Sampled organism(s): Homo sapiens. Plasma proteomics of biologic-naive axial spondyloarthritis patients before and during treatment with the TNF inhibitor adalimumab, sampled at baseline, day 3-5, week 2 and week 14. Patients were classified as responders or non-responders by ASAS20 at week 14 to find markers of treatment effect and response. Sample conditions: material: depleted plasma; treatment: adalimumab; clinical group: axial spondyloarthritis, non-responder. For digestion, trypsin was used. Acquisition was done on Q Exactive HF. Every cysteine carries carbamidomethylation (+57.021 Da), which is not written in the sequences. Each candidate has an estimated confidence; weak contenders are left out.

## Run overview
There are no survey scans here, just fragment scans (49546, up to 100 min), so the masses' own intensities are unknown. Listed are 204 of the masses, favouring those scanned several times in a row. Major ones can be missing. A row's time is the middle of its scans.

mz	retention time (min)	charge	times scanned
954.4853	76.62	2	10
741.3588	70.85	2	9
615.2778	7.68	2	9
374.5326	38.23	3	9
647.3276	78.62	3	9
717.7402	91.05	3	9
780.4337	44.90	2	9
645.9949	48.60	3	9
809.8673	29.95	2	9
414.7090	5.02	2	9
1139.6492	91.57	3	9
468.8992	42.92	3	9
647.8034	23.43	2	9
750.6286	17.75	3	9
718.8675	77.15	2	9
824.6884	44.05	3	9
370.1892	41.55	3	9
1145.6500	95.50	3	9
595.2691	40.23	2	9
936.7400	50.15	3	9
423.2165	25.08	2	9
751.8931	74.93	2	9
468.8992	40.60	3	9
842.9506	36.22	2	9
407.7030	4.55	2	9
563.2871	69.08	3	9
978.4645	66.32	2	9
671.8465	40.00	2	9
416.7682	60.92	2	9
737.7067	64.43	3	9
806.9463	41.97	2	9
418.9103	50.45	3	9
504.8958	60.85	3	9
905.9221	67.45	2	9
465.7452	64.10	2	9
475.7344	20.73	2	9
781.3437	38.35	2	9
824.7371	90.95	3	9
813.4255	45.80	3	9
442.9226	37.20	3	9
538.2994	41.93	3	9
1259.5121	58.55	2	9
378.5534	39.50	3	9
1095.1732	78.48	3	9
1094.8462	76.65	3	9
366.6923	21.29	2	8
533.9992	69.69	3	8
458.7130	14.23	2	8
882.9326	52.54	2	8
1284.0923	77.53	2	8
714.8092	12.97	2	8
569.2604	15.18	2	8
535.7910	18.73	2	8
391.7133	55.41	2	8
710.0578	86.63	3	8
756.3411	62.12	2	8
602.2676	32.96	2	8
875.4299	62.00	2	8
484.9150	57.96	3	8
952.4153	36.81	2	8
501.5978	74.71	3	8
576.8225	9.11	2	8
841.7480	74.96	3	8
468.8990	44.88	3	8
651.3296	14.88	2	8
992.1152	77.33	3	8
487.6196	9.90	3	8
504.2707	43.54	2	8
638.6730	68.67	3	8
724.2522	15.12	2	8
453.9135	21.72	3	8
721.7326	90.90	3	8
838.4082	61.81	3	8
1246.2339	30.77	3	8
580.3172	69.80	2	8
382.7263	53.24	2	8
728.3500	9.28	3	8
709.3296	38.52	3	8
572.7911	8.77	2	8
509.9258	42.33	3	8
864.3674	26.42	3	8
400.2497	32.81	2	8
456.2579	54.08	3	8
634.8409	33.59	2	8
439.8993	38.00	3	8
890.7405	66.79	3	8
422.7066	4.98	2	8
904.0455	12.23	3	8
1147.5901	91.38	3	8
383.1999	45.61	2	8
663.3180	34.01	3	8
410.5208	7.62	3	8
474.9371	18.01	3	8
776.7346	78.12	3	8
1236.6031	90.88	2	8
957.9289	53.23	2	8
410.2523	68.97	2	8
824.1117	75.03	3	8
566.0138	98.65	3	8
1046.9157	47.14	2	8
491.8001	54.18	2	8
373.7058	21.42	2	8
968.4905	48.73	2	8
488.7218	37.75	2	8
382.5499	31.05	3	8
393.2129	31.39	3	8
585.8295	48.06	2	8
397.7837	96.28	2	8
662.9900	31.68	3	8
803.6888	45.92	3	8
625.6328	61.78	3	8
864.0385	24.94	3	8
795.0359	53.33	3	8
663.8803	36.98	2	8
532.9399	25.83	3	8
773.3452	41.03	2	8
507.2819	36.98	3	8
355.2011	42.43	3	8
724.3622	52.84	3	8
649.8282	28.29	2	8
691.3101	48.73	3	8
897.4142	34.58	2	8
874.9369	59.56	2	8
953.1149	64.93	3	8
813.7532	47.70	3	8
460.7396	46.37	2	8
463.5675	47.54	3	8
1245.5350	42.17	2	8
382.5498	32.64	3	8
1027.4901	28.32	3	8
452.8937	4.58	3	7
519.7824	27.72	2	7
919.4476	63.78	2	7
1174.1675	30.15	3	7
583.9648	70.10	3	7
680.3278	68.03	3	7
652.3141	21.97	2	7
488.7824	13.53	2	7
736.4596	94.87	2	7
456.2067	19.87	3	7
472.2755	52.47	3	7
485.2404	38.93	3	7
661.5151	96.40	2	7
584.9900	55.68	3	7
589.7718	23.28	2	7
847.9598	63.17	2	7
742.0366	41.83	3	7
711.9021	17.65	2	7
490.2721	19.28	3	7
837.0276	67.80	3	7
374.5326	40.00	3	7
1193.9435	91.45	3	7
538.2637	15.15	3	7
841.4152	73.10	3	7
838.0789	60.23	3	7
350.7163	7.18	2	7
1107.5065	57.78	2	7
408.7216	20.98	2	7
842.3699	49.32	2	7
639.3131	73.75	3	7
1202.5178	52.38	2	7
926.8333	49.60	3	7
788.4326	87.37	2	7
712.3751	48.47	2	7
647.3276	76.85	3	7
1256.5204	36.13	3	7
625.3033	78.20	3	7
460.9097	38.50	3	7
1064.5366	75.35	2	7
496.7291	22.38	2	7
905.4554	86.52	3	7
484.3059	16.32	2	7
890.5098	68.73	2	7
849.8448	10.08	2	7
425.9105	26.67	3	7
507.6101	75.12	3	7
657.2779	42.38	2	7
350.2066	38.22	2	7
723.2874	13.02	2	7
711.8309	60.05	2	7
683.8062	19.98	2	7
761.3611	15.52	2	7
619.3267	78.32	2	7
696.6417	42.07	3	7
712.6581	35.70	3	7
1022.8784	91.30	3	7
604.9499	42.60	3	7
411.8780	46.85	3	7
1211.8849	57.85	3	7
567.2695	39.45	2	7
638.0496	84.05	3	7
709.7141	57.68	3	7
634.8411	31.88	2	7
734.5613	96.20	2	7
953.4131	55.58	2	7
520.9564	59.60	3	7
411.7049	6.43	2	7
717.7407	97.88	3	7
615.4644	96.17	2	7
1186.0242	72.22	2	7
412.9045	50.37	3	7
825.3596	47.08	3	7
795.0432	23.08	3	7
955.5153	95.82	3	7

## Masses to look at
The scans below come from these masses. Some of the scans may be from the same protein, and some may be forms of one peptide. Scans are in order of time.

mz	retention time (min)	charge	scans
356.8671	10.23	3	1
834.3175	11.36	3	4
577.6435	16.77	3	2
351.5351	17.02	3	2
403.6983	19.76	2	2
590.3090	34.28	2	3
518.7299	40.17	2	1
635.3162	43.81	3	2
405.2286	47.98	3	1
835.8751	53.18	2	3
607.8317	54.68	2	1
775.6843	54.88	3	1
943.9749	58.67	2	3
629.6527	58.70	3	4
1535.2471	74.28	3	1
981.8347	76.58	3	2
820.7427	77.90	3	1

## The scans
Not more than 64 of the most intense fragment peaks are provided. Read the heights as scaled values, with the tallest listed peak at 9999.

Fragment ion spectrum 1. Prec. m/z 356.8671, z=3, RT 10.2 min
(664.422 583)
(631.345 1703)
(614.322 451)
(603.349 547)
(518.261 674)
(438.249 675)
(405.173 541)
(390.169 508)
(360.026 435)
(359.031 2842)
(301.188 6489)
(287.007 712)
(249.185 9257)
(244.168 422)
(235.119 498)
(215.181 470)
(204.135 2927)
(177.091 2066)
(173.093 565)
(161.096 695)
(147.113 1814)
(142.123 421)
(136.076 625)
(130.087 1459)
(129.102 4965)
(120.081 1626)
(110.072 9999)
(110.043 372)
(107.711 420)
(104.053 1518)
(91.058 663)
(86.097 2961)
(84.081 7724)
Identified fragments:
ion	m/z
immonium K-NH3	84.081
immonium L/I	86.097
immonium M	104.053
immonium H	110.072
y1-H2O	129.102
y1-NH3	130.087
y1	147.113
y2	204.135
int HP	235.119
y3	301.188
int M[Oxidation]EI	390.169
b3	405.173
y4	438.249
b4	518.261
b5-NH3	614.322
b5	631.345
y6	664.422
Hits: {"KM[Oxidation]EILHPGK": "secure"}
Source protein: Complement component C6 (C6, P13671)

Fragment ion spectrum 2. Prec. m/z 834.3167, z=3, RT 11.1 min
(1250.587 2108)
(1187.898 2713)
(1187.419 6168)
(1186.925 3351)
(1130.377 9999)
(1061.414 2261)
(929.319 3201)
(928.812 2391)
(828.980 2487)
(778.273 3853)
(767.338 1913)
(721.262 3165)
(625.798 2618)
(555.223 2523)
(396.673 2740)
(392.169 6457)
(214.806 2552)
Identified fragments:
ion	m/z
y3	392.169
y6++	396.673
y13++	778.273
y16++	928.812
y16++ isotope	929.319
b9	1061.414
y19++	1130.377
y20++	1186.925
y20++ isotope	1187.419
Hits: {"KLECNGEN[Deamidated]DCGDNSDERDCGR": "favoured", "KLECNGENDCGDN[Deamidated]SDERDCGR": "outside chance"}
Source protein: Complement component C6 (C6, P13671)

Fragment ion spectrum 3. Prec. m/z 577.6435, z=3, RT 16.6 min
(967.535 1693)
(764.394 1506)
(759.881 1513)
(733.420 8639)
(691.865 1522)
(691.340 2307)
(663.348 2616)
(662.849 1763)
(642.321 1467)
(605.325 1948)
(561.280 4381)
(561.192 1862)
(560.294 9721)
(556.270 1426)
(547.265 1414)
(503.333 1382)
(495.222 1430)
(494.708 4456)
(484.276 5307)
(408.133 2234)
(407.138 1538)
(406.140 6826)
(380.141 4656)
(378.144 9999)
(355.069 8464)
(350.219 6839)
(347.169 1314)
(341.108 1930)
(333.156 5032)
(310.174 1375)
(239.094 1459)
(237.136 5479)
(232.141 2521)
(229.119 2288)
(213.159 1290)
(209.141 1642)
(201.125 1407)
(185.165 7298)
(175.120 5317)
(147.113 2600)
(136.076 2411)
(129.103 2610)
Identified fragments:
ion	m/z
y1-H2O	129.103
y1	147.113
a2	185.165
b2	213.159
b6++	347.169
b3	350.219
y8++	484.276
b10++	560.294
y13++	759.881
y8	967.535
Hits: {"VLHPMDAAQRSQHIK": "uncertain"}
Source protein: E3 ubiquitin-protein ligase makorin-1 (MKRN1, Q9UHC7), if the peptide is right

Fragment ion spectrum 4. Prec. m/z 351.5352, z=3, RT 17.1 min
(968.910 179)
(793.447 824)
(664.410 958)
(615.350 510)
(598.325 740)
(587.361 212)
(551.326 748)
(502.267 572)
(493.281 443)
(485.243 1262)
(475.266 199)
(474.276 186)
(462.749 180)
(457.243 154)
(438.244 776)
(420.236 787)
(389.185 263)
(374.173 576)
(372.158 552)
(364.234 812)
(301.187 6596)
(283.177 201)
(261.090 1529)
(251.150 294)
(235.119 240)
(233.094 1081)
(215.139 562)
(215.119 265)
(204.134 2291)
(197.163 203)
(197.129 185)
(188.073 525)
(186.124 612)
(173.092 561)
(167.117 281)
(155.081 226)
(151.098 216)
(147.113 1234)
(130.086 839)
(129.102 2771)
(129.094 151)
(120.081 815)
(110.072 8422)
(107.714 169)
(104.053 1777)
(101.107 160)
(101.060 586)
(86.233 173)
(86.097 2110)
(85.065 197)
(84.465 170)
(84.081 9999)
Compared with scan 1, the neutral mass is about 16.00 Da lighter. Shared peaks include scan 1's y1, y2, y3, y4 and y6. Shifted by that mass: that scan's b3 to 389.185, b4 to 502.267, b5 to 615.350.
Identified fragments:
ion	m/z
immonium K-NH3	84.081
immonium L/I	86.097
a1	101.107
immonium M	104.053
immonium H	110.072
y1-H2O	129.102
y1-NH3	130.086
y1	147.113
y3++	151.098
int PG	155.081
y2-H2O	186.124
y2	204.134
int ME-CO	233.094
int HP	235.119
int LH	251.150
int ME	261.090
y3-H2O	283.177
y3	301.187
int ILH	364.234
b3-NH3	372.158
int MEI	374.173
b3	389.185
y4-H2O	420.236
y4	438.244
y8++	462.749
b4-NH3	485.243
b4	502.267
y5	551.326
b5-NH3	598.325
b5	615.350
y6	664.410
y7	793.447
Hits: {"KMEILHPGK": "secure"}
Source protein: Complement component C6 (C6, P13671)

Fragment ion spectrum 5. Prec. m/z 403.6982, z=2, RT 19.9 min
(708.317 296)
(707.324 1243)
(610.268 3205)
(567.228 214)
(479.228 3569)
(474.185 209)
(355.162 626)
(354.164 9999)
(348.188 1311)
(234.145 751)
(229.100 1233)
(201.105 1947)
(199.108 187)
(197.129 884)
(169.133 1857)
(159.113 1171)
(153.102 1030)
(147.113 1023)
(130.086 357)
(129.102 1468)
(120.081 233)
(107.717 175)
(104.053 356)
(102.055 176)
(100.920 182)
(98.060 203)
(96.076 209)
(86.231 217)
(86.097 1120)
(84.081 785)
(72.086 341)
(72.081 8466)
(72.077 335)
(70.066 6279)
Identified fragments:
ion	m/z
immonium P	70.066
immonium V	72.081
immonium K-NH3	84.081
immonium M	104.053
y1-H2O	129.102
y1-NH3	130.086
y1	147.113
a2	169.133
b2	197.129
int PM-CO	201.105
int PM	229.100
y2	234.145
y3	348.188
y6++	354.164
int PMMN	474.185
y4	479.228
y5	610.268
y6	707.324
Hits: {"VPMMNSK": "secure"}
Source protein: Plasma protease C1 inhibitor (SERPING1, P05155)

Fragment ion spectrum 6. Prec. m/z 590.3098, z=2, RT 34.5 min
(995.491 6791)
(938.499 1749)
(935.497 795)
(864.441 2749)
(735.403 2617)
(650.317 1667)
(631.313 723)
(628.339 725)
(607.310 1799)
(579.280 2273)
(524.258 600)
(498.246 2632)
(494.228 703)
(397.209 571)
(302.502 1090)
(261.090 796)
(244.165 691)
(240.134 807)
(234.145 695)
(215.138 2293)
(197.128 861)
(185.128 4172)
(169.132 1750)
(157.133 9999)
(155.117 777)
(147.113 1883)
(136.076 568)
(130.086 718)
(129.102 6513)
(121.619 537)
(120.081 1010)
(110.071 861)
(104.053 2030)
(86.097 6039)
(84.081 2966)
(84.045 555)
Identified fragments:
ion	m/z
immonium E-H2O	84.045
immonium K-NH3	84.081
immonium L/I	86.097
immonium M	104.053
y1-H2O	129.102
y1-NH3	130.086
y1	147.113
a2	157.133
b2	185.128
y2	234.145
int ME	261.090
y4	494.228
y8++	498.246
y5	607.310
y6	735.403
y7	864.441
y8	995.491
Hits: {"AIMEKLEMSK": "secure"}
Source protein: Plasma protease C1 inhibitor (SERPING1, P05155)

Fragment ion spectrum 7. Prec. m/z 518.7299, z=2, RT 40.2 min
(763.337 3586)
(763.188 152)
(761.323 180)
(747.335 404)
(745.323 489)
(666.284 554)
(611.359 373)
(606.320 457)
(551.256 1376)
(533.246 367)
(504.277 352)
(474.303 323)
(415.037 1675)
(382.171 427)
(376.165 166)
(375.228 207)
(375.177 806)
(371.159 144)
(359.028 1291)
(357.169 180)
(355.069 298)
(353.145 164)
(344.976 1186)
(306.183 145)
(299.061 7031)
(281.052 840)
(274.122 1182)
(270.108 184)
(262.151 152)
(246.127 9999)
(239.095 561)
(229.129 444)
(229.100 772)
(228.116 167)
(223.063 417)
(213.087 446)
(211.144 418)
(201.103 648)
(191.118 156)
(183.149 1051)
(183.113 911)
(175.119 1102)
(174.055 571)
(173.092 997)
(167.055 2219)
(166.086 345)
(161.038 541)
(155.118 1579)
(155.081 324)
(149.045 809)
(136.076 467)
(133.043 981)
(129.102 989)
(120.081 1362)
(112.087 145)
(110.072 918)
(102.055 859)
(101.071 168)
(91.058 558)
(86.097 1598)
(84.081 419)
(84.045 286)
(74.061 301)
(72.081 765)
Identified fragments:
ion	m/z
immonium T	74.061
immonium L/I	86.097
immonium R-NH3	112.087
a1	133.043
y1	175.119
a2	246.127
int PDG	270.108
b2	274.122
int PDGT	371.159
y2-H2O	375.177
y2-NH3	376.165
y6++	382.171
y4-H2O	533.246
y4	551.256
y5	666.284
y6-H2O	745.323
y6	763.337
Hits: {"CLPDGTW[Dioxidation]R": "probable"}
Source protein: Complement component C6 (C6, P13671)

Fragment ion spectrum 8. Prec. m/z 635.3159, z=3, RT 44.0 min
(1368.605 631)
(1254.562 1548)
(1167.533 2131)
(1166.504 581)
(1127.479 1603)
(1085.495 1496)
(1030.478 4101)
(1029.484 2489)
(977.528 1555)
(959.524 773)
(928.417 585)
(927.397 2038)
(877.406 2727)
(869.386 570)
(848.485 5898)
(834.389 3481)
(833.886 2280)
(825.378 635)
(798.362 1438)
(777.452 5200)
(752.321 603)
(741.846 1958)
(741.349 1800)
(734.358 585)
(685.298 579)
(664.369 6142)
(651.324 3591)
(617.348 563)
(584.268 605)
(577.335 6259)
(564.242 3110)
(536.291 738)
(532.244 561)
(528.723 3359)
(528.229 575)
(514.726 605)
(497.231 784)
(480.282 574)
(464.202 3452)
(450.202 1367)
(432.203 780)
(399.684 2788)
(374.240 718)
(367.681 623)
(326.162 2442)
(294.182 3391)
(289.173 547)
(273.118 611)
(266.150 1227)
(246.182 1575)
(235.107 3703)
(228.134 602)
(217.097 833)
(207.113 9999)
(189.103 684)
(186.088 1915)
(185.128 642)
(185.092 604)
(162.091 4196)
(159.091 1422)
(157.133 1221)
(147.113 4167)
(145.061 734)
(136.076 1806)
Identified fragments:
ion	m/z
y1	147.113
int AL-CO	157.133
int SP	185.092
int AL	185.128
y5++	289.173
y2	294.182
b5++	326.162
b6++	399.684
b7++	464.202
y4	480.282
b8++	528.723
b4	536.291
b9++	564.242
y5	577.335
b5	651.324
y6	664.369
b6-CH4SO	734.358
y7	777.452
b6	798.362
y8	848.485
b7	927.397
y9-H2O	959.524
y9	977.528
b9	1127.479
Hits: {"HRLEDM[Oxidation]EQ[Deamidated]ALSPSVFK": "secure"}
Source protein: Plasma protease C1 inhibitor (SERPING1, P05155)

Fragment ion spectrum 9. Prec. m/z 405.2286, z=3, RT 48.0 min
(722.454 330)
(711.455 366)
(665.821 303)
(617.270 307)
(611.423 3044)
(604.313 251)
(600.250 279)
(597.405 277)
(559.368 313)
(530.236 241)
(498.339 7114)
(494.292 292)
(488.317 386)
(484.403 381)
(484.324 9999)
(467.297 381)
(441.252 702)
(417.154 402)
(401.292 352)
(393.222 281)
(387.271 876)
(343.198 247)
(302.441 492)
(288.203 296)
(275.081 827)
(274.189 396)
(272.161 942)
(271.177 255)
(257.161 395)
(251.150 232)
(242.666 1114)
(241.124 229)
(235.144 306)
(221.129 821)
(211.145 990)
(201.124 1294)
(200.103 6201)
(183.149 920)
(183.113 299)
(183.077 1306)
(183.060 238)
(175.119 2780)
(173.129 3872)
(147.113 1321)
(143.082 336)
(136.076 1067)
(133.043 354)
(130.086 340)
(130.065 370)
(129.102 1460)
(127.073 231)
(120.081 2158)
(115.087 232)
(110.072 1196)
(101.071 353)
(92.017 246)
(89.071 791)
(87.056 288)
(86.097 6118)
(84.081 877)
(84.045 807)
Identified fragments:
ion	m/z
immonium L/I	86.097
immonium N	87.056
int AA-CO	115.087
immonium C(cam)	133.043
int AA	143.082
a2	173.129
y1	175.119
b2-H2O	183.113
int LP-CO	183.149
b2	201.124
int LP	211.145
y4++	242.666
y2-NH3	257.161
b3	272.161
y2	274.189
int CN	275.081
b4	343.198
y3	387.271
int AACN	417.154
y4-NH3	467.297
y4	484.324
y5	597.405
b6-NH3	600.250
b6	617.270
y6	711.455
Hits: {"TVAACNLPIVR": "secure"}
Source protein: Protein AMBP (AMBP, P02760)

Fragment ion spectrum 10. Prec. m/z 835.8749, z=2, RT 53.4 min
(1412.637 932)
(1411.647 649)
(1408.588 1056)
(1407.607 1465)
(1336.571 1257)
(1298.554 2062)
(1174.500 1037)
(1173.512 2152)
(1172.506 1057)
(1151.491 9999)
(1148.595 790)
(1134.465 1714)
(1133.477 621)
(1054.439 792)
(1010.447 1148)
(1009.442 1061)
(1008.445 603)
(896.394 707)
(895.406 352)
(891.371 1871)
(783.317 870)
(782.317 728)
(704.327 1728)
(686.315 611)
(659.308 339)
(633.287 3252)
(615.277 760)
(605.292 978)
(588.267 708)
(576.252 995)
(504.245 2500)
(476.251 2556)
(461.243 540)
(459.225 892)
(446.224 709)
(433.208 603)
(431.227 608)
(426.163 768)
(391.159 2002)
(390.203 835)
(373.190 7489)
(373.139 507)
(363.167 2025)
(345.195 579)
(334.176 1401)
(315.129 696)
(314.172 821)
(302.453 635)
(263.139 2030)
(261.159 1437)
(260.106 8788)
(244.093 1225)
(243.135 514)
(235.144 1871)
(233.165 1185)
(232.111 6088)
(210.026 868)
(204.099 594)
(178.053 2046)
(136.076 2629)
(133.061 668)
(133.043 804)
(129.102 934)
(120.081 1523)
Identified fragments:
ion	m/z
immonium F	120.081
y1-H2O	129.102
a1	133.043
immonium Y	136.076
a2	232.111
b2	260.106
y2	261.159
a3	345.195
b3	373.190
y11++	576.252
y9	891.371
b9	1054.439
y11-NH3	1134.465
y11	1151.491
y12	1298.554
b12-NH3	1336.571
y13	1411.647
Hits: {"CVLFPYGGCQGNGNK": "probable"}
Source protein: Protein AMBP (AMBP, P02760)

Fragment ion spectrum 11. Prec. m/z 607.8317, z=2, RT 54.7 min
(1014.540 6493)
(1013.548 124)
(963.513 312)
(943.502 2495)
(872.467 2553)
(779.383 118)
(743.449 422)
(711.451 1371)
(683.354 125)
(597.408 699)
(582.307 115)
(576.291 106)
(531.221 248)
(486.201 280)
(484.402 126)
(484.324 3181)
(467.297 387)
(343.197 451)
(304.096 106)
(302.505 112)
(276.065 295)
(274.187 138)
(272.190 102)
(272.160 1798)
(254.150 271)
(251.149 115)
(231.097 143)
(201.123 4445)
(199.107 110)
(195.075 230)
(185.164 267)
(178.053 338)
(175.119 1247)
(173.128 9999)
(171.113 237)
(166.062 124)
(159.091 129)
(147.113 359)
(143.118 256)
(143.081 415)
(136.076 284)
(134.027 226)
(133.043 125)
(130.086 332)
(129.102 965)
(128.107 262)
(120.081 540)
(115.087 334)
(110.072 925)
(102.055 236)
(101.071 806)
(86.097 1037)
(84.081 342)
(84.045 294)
Against scan 9, this peptide measures about 0.98 Da heavier. Shared peaks include that scan's b2, b3, b4, y1, y2, y4 and y5.
Identified fragments:
ion	m/z
immonium L/I	86.097
int AA-CO	115.087
immonium C(cam)	133.043
int AA	143.081
int VA-CO	143.118
int VA	171.113
a2	173.128
y1	175.119
b2	201.123
b3-H2O	254.150
b3	272.160
y2	274.187
int CN[Deamidated]	276.065
b4	343.197
y4-NH3	467.297
y4	484.324
int CN[Deamidated]LP	486.201
y5	597.408
y7	872.467
y8	943.502
y9	1014.540
Hits: {"TVAACN[Deamidated]LPIVR": "secure"}
Source protein: Protein AMBP (AMBP, P02760)

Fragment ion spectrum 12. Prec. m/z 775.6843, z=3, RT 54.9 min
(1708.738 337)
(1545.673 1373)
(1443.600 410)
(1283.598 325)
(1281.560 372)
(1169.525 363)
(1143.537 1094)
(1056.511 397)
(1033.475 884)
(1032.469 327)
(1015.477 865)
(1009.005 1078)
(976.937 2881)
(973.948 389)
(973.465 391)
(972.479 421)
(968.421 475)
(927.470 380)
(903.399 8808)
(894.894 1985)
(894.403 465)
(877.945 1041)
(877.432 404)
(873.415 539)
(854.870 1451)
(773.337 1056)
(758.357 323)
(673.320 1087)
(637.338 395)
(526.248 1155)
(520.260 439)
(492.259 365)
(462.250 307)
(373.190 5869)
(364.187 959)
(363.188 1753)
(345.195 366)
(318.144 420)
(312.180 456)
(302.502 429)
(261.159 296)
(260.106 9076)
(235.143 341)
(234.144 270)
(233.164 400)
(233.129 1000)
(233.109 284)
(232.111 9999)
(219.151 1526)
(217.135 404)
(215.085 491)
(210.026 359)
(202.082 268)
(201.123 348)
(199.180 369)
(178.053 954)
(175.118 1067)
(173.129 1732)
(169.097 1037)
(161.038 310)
Against scan 10, the neutral mass is about 654.30 Da heavier. Recurring here: scan 10's b2 and b3. Moved by the same mass, divided by the ion's charge: that scan's y9 to 1545.673 (y14 here), y11++ to 903.399 (y16++ here).
Identified fragments:
ion	m/z
a2	232.111
int LF-CO	233.164
b2	260.106
int LF	261.159
int PYG	318.144
a3	345.195
y3	363.188
b3	373.190
b4	520.260
y4	526.248
y5	673.320
y14++	773.337
y15++	854.870
y16-NH3++	894.894
y16++	903.399
y17-NH3++	968.421
y8	972.479
y17++	976.937
y18++	1033.475
y10	1143.537
y14	1545.673
y15	1708.738
Hits: {"CVLFPYGGCQGNGNKFYSEK": "secure"}
Source protein: Protein AMBP (AMBP, P02760)

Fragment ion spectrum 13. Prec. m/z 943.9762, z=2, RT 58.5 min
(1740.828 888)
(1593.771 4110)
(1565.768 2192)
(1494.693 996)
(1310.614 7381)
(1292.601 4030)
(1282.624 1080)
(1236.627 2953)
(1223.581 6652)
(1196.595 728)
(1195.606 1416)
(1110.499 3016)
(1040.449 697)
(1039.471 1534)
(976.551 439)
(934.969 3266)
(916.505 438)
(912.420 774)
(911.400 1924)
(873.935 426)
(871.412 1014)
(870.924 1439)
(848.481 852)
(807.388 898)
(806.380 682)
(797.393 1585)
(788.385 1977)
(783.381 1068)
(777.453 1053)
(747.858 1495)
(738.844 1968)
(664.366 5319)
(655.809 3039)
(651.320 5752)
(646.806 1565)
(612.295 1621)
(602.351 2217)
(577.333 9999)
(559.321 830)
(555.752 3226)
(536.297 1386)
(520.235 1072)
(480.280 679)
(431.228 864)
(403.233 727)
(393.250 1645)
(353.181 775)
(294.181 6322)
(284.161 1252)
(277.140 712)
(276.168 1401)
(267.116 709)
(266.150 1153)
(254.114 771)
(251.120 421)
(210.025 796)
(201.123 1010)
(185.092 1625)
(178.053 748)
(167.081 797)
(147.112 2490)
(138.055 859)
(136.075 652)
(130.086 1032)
Compared with scan 8, the neutral mass is about 16.99 Da lighter. Shared peaks include that scan's b5, y1, y2, y4, y5, y6, y7 and y8. Shifted by that mass, divided by the ion's charge: scan 8's b8++ to 520.235, b9 to 1110.499, b9++ to 555.752.
Identified fragments:
ion	m/z
y1-NH3	130.086
y1	147.112
int SP-H2O	167.081
int SP	185.092
int LS	201.123
int PSV-H2O	266.150
y2-H2O	276.168
b2-NH3	277.140
int PSV	284.161
y2	294.181
y3	393.250
int PSVF	431.228
y4	480.280
b8++	520.235
b4	536.297
b9++	555.752
y5-H2O	559.321
y5	577.333
b10++	612.295
b11-H2O++	646.806
b5	651.320
b11++	655.809
y6	664.366
b13-H2O++	738.844
b13++	747.858
y7	777.453
b14-H2O++	788.385
b14++	797.393
y8	848.481
b15++	870.924
b7	911.400
parent-H2O++	934.969
y9	976.551
b8	1039.471
b9	1110.499
b10	1223.581
y11	1236.627
a11	1282.624
b11-H2O	1292.601
b11	1310.614
b13	1494.693
a14	1565.768
b14	1593.771
b15	1740.828
Hits: {"HRLEDMEQALSPSVFK": "secure"}
Source protein: Plasma protease C1 inhibitor (SERPING1, P05155)

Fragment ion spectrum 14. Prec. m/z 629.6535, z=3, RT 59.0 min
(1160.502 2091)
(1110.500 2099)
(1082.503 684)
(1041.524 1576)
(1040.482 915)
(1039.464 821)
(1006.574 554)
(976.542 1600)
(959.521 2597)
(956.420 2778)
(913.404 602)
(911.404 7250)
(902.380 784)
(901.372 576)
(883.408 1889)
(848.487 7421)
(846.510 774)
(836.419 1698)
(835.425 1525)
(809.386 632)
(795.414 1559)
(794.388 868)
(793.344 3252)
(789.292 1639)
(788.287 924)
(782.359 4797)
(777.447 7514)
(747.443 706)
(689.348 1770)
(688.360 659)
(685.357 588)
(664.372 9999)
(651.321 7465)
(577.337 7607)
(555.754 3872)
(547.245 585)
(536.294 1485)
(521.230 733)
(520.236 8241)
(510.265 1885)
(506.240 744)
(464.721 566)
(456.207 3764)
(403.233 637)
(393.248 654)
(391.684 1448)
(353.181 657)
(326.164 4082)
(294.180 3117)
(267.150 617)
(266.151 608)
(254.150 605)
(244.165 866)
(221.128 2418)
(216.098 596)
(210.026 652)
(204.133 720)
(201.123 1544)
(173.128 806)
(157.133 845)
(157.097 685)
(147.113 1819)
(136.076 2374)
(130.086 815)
The same neutral mass as scan 13, at another charge and at about the same time. The peaks in common include that scan's y1, y2, y3, y5, y6, y7, y8 and y9.
Identified fragments:
ion	m/z
y1-NH3	130.086
y1	147.113
int LS-CO	173.128
int LS	201.123
y2	294.180
b5++	326.164
b6++	391.684
y3	393.248
b7++	456.207
b8++	520.236
b4	536.294
b9-NH3++	547.245
b9++	555.754
y5	577.337
b5	651.321
y6	664.372
y7	777.447
b6	782.359
y8	848.487
a7	883.408
b7	911.404
y9-NH3	959.521
y9	976.542
b8	1039.464
a9	1082.503
b9	1110.500
Hits: {"HRLEDMEQALSPSVFK": "secure"}
Source protein: Plasma protease C1 inhibitor (SERPING1, P05155)

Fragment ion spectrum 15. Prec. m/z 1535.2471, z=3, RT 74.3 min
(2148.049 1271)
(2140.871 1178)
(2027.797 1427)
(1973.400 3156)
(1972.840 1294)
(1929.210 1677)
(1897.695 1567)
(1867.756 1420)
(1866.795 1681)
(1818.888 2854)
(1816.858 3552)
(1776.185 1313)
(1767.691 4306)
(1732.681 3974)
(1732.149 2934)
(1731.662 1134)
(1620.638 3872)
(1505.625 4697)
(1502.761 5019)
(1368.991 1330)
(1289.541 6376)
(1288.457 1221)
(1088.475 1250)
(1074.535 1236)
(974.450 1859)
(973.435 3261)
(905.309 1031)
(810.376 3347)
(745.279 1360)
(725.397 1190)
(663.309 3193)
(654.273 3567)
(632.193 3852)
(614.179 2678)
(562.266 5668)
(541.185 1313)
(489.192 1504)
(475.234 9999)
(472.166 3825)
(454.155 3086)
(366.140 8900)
Identified fragments:
ion	m/z
b5-H2O	472.166
y4	475.234
y5	562.266
b6-H2O	632.193
y6	663.309
b7-H2O	745.279
y7	810.376
b8-H2O	905.309
y8	973.435
y9	1088.475
y11	1289.541
b23++	1368.991
y13	1505.625
y14	1620.638
y29++	1731.662
y15	1767.691
y16	1866.795
Hits: {"Q[Deamidated]SGSECICMSPEEDCSHHSEDLCVFDTDSNDYFTSPACK selected as M+1": "probable"}
Source protein: Complement component C6 (C6, P13671)

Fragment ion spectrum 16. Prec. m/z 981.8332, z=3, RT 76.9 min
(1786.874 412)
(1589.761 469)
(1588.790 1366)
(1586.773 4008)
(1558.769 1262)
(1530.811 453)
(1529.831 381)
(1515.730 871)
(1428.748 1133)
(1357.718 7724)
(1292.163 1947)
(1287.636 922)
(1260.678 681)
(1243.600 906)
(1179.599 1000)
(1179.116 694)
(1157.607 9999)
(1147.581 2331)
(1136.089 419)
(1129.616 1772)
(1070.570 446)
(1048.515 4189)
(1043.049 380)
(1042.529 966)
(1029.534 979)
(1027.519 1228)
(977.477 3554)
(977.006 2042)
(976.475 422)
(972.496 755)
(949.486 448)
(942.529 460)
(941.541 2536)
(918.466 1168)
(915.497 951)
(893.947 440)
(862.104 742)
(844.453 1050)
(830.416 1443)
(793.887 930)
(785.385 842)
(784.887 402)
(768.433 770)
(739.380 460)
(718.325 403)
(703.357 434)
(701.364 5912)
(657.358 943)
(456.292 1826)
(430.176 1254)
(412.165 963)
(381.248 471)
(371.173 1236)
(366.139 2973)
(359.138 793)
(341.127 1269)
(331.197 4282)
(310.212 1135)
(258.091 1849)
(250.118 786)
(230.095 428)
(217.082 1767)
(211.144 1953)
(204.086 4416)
Identified fragments:
ion	m/z
int PL	211.144
int PC-CO	230.095
int PC	258.091
int PLV	310.212
y3	331.197
int PCT-H2O	341.127
int PCT	359.138
int PCI	371.173
int APLV	381.248
int PCTA	430.176
b4	456.292
int PLVAFQ[Deamidated]	657.358
y6	701.364
b7	768.433
b15-H2O++	784.887
b15-NH3++	785.385
b15++	793.887
y7	830.416
y16++	893.947
b8	915.497
y8	977.477
b10	1029.534
y9	1048.515
a11	1129.616
y10	1147.581
b11	1157.607
y11	1260.678
y12	1357.718
y13	1428.748
b14	1515.730
y14	1529.831
a15	1558.769
b15	1586.773
y16	1786.874
Hits: {"SVLRPSQFGGQPCTAPLVAFQ[Deamidated]PCIPSK": "secure"}
Source protein: Complement component C6 (C6, P13671)

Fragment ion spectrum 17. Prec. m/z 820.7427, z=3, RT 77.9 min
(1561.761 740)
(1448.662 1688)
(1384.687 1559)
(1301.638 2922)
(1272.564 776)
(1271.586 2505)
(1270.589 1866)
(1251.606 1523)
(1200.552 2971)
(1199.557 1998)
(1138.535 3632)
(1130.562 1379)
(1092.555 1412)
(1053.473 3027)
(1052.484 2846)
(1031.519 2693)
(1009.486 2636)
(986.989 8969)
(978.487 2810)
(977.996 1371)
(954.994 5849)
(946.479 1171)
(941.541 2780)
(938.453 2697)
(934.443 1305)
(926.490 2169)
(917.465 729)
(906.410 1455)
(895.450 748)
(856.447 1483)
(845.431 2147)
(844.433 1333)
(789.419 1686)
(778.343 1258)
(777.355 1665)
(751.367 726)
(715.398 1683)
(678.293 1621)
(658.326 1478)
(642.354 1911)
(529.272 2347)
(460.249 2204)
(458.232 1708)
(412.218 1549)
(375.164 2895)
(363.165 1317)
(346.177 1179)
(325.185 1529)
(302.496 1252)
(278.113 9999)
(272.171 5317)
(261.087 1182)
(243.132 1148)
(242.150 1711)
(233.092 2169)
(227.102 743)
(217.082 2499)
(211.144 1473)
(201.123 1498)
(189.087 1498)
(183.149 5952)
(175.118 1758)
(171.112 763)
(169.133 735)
Identified fragments:
ion	m/z
y1	175.118
int LAG	242.150
b2-NH3	261.087
y2	272.171
b2	278.113
int NPI	325.185
b3	375.164
int PSVQ	412.218
y4	458.232
y5	529.272
y6	642.354
y7	789.419
y8	926.490
y17++	938.453
y18-H2O++	977.996
y18-NH3++	978.487
y18++	986.989
y10	1130.562
b11-NH3	1199.557
y12	1301.638
y13	1448.662
y14	1561.761
Hits: {"YNPIPSVQLM[Oxidation]GNGFHFLAGEPR": "secure"}
Source protein: Complement component C6 (C6, P13671)

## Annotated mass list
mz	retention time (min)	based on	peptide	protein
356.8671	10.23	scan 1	KM[Oxidation]EILHPGK	C6
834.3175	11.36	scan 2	KLECNGEN[Deamidated]DCGDNSDERDCGR (site uncertain)	C6
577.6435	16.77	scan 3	VLHPMDAAQRSQHIK (uncertain)	MKRN1, if the peptide is right
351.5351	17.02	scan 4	KMEILHPGK	C6
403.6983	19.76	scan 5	VPMMNSK	SERPING1
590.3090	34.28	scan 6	AIMEKLEMSK	SERPING1
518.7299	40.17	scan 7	CLPDGTW[Dioxidation]R	C6
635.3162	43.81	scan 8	HRLEDM[Oxidation]EQ[Deamidated]ALSPSVFK	SERPING1
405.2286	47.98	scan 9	TVAACNLPIVR	AMBP
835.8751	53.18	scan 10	CVLFPYGGCQGNGNK	AMBP
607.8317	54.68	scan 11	TVAACN[Deamidated]LPIVR	AMBP
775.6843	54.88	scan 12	CVLFPYGGCQGNGNKFYSEK	AMBP
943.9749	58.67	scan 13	HRLEDMEQALSPSVFK	SERPING1
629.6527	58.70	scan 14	HRLEDMEQALSPSVFK	SERPING1
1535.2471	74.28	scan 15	Q[Deamidated]SGSECICMSPEEDCSHHSEDLCVFDTDSNDYFTSPACK selected as M+1	C6
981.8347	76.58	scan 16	SVLRPSQFGGQPCTAPLVAFQ[Deamidated]PCIPSK	C6
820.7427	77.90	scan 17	YNPIPSVQLM[Oxidation]GNGFHFLAGEPR	C6

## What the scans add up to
- Scans 1, 2, 4, 7, 15, 16 and 17: 6 peptides of Complement component C6 (C6, P13671). These scans cover residues 105-131, 155-175, 184-205, 686-693, 779-817 and 923-931 of its 934 residues.
- Scans 5, 6, 8, 13 and 14: 3 peptides of Plasma protease C1 inhibitor (SERPING1, P05155). These scans cover residues 322-328 and 365-390 of its 500 residues.
- Scans 9, 10, 11 and 12: 3 peptides of Protein AMBP (AMBP, P02760). These scans cover residues 283-293 and 312-331 of its 352 residues.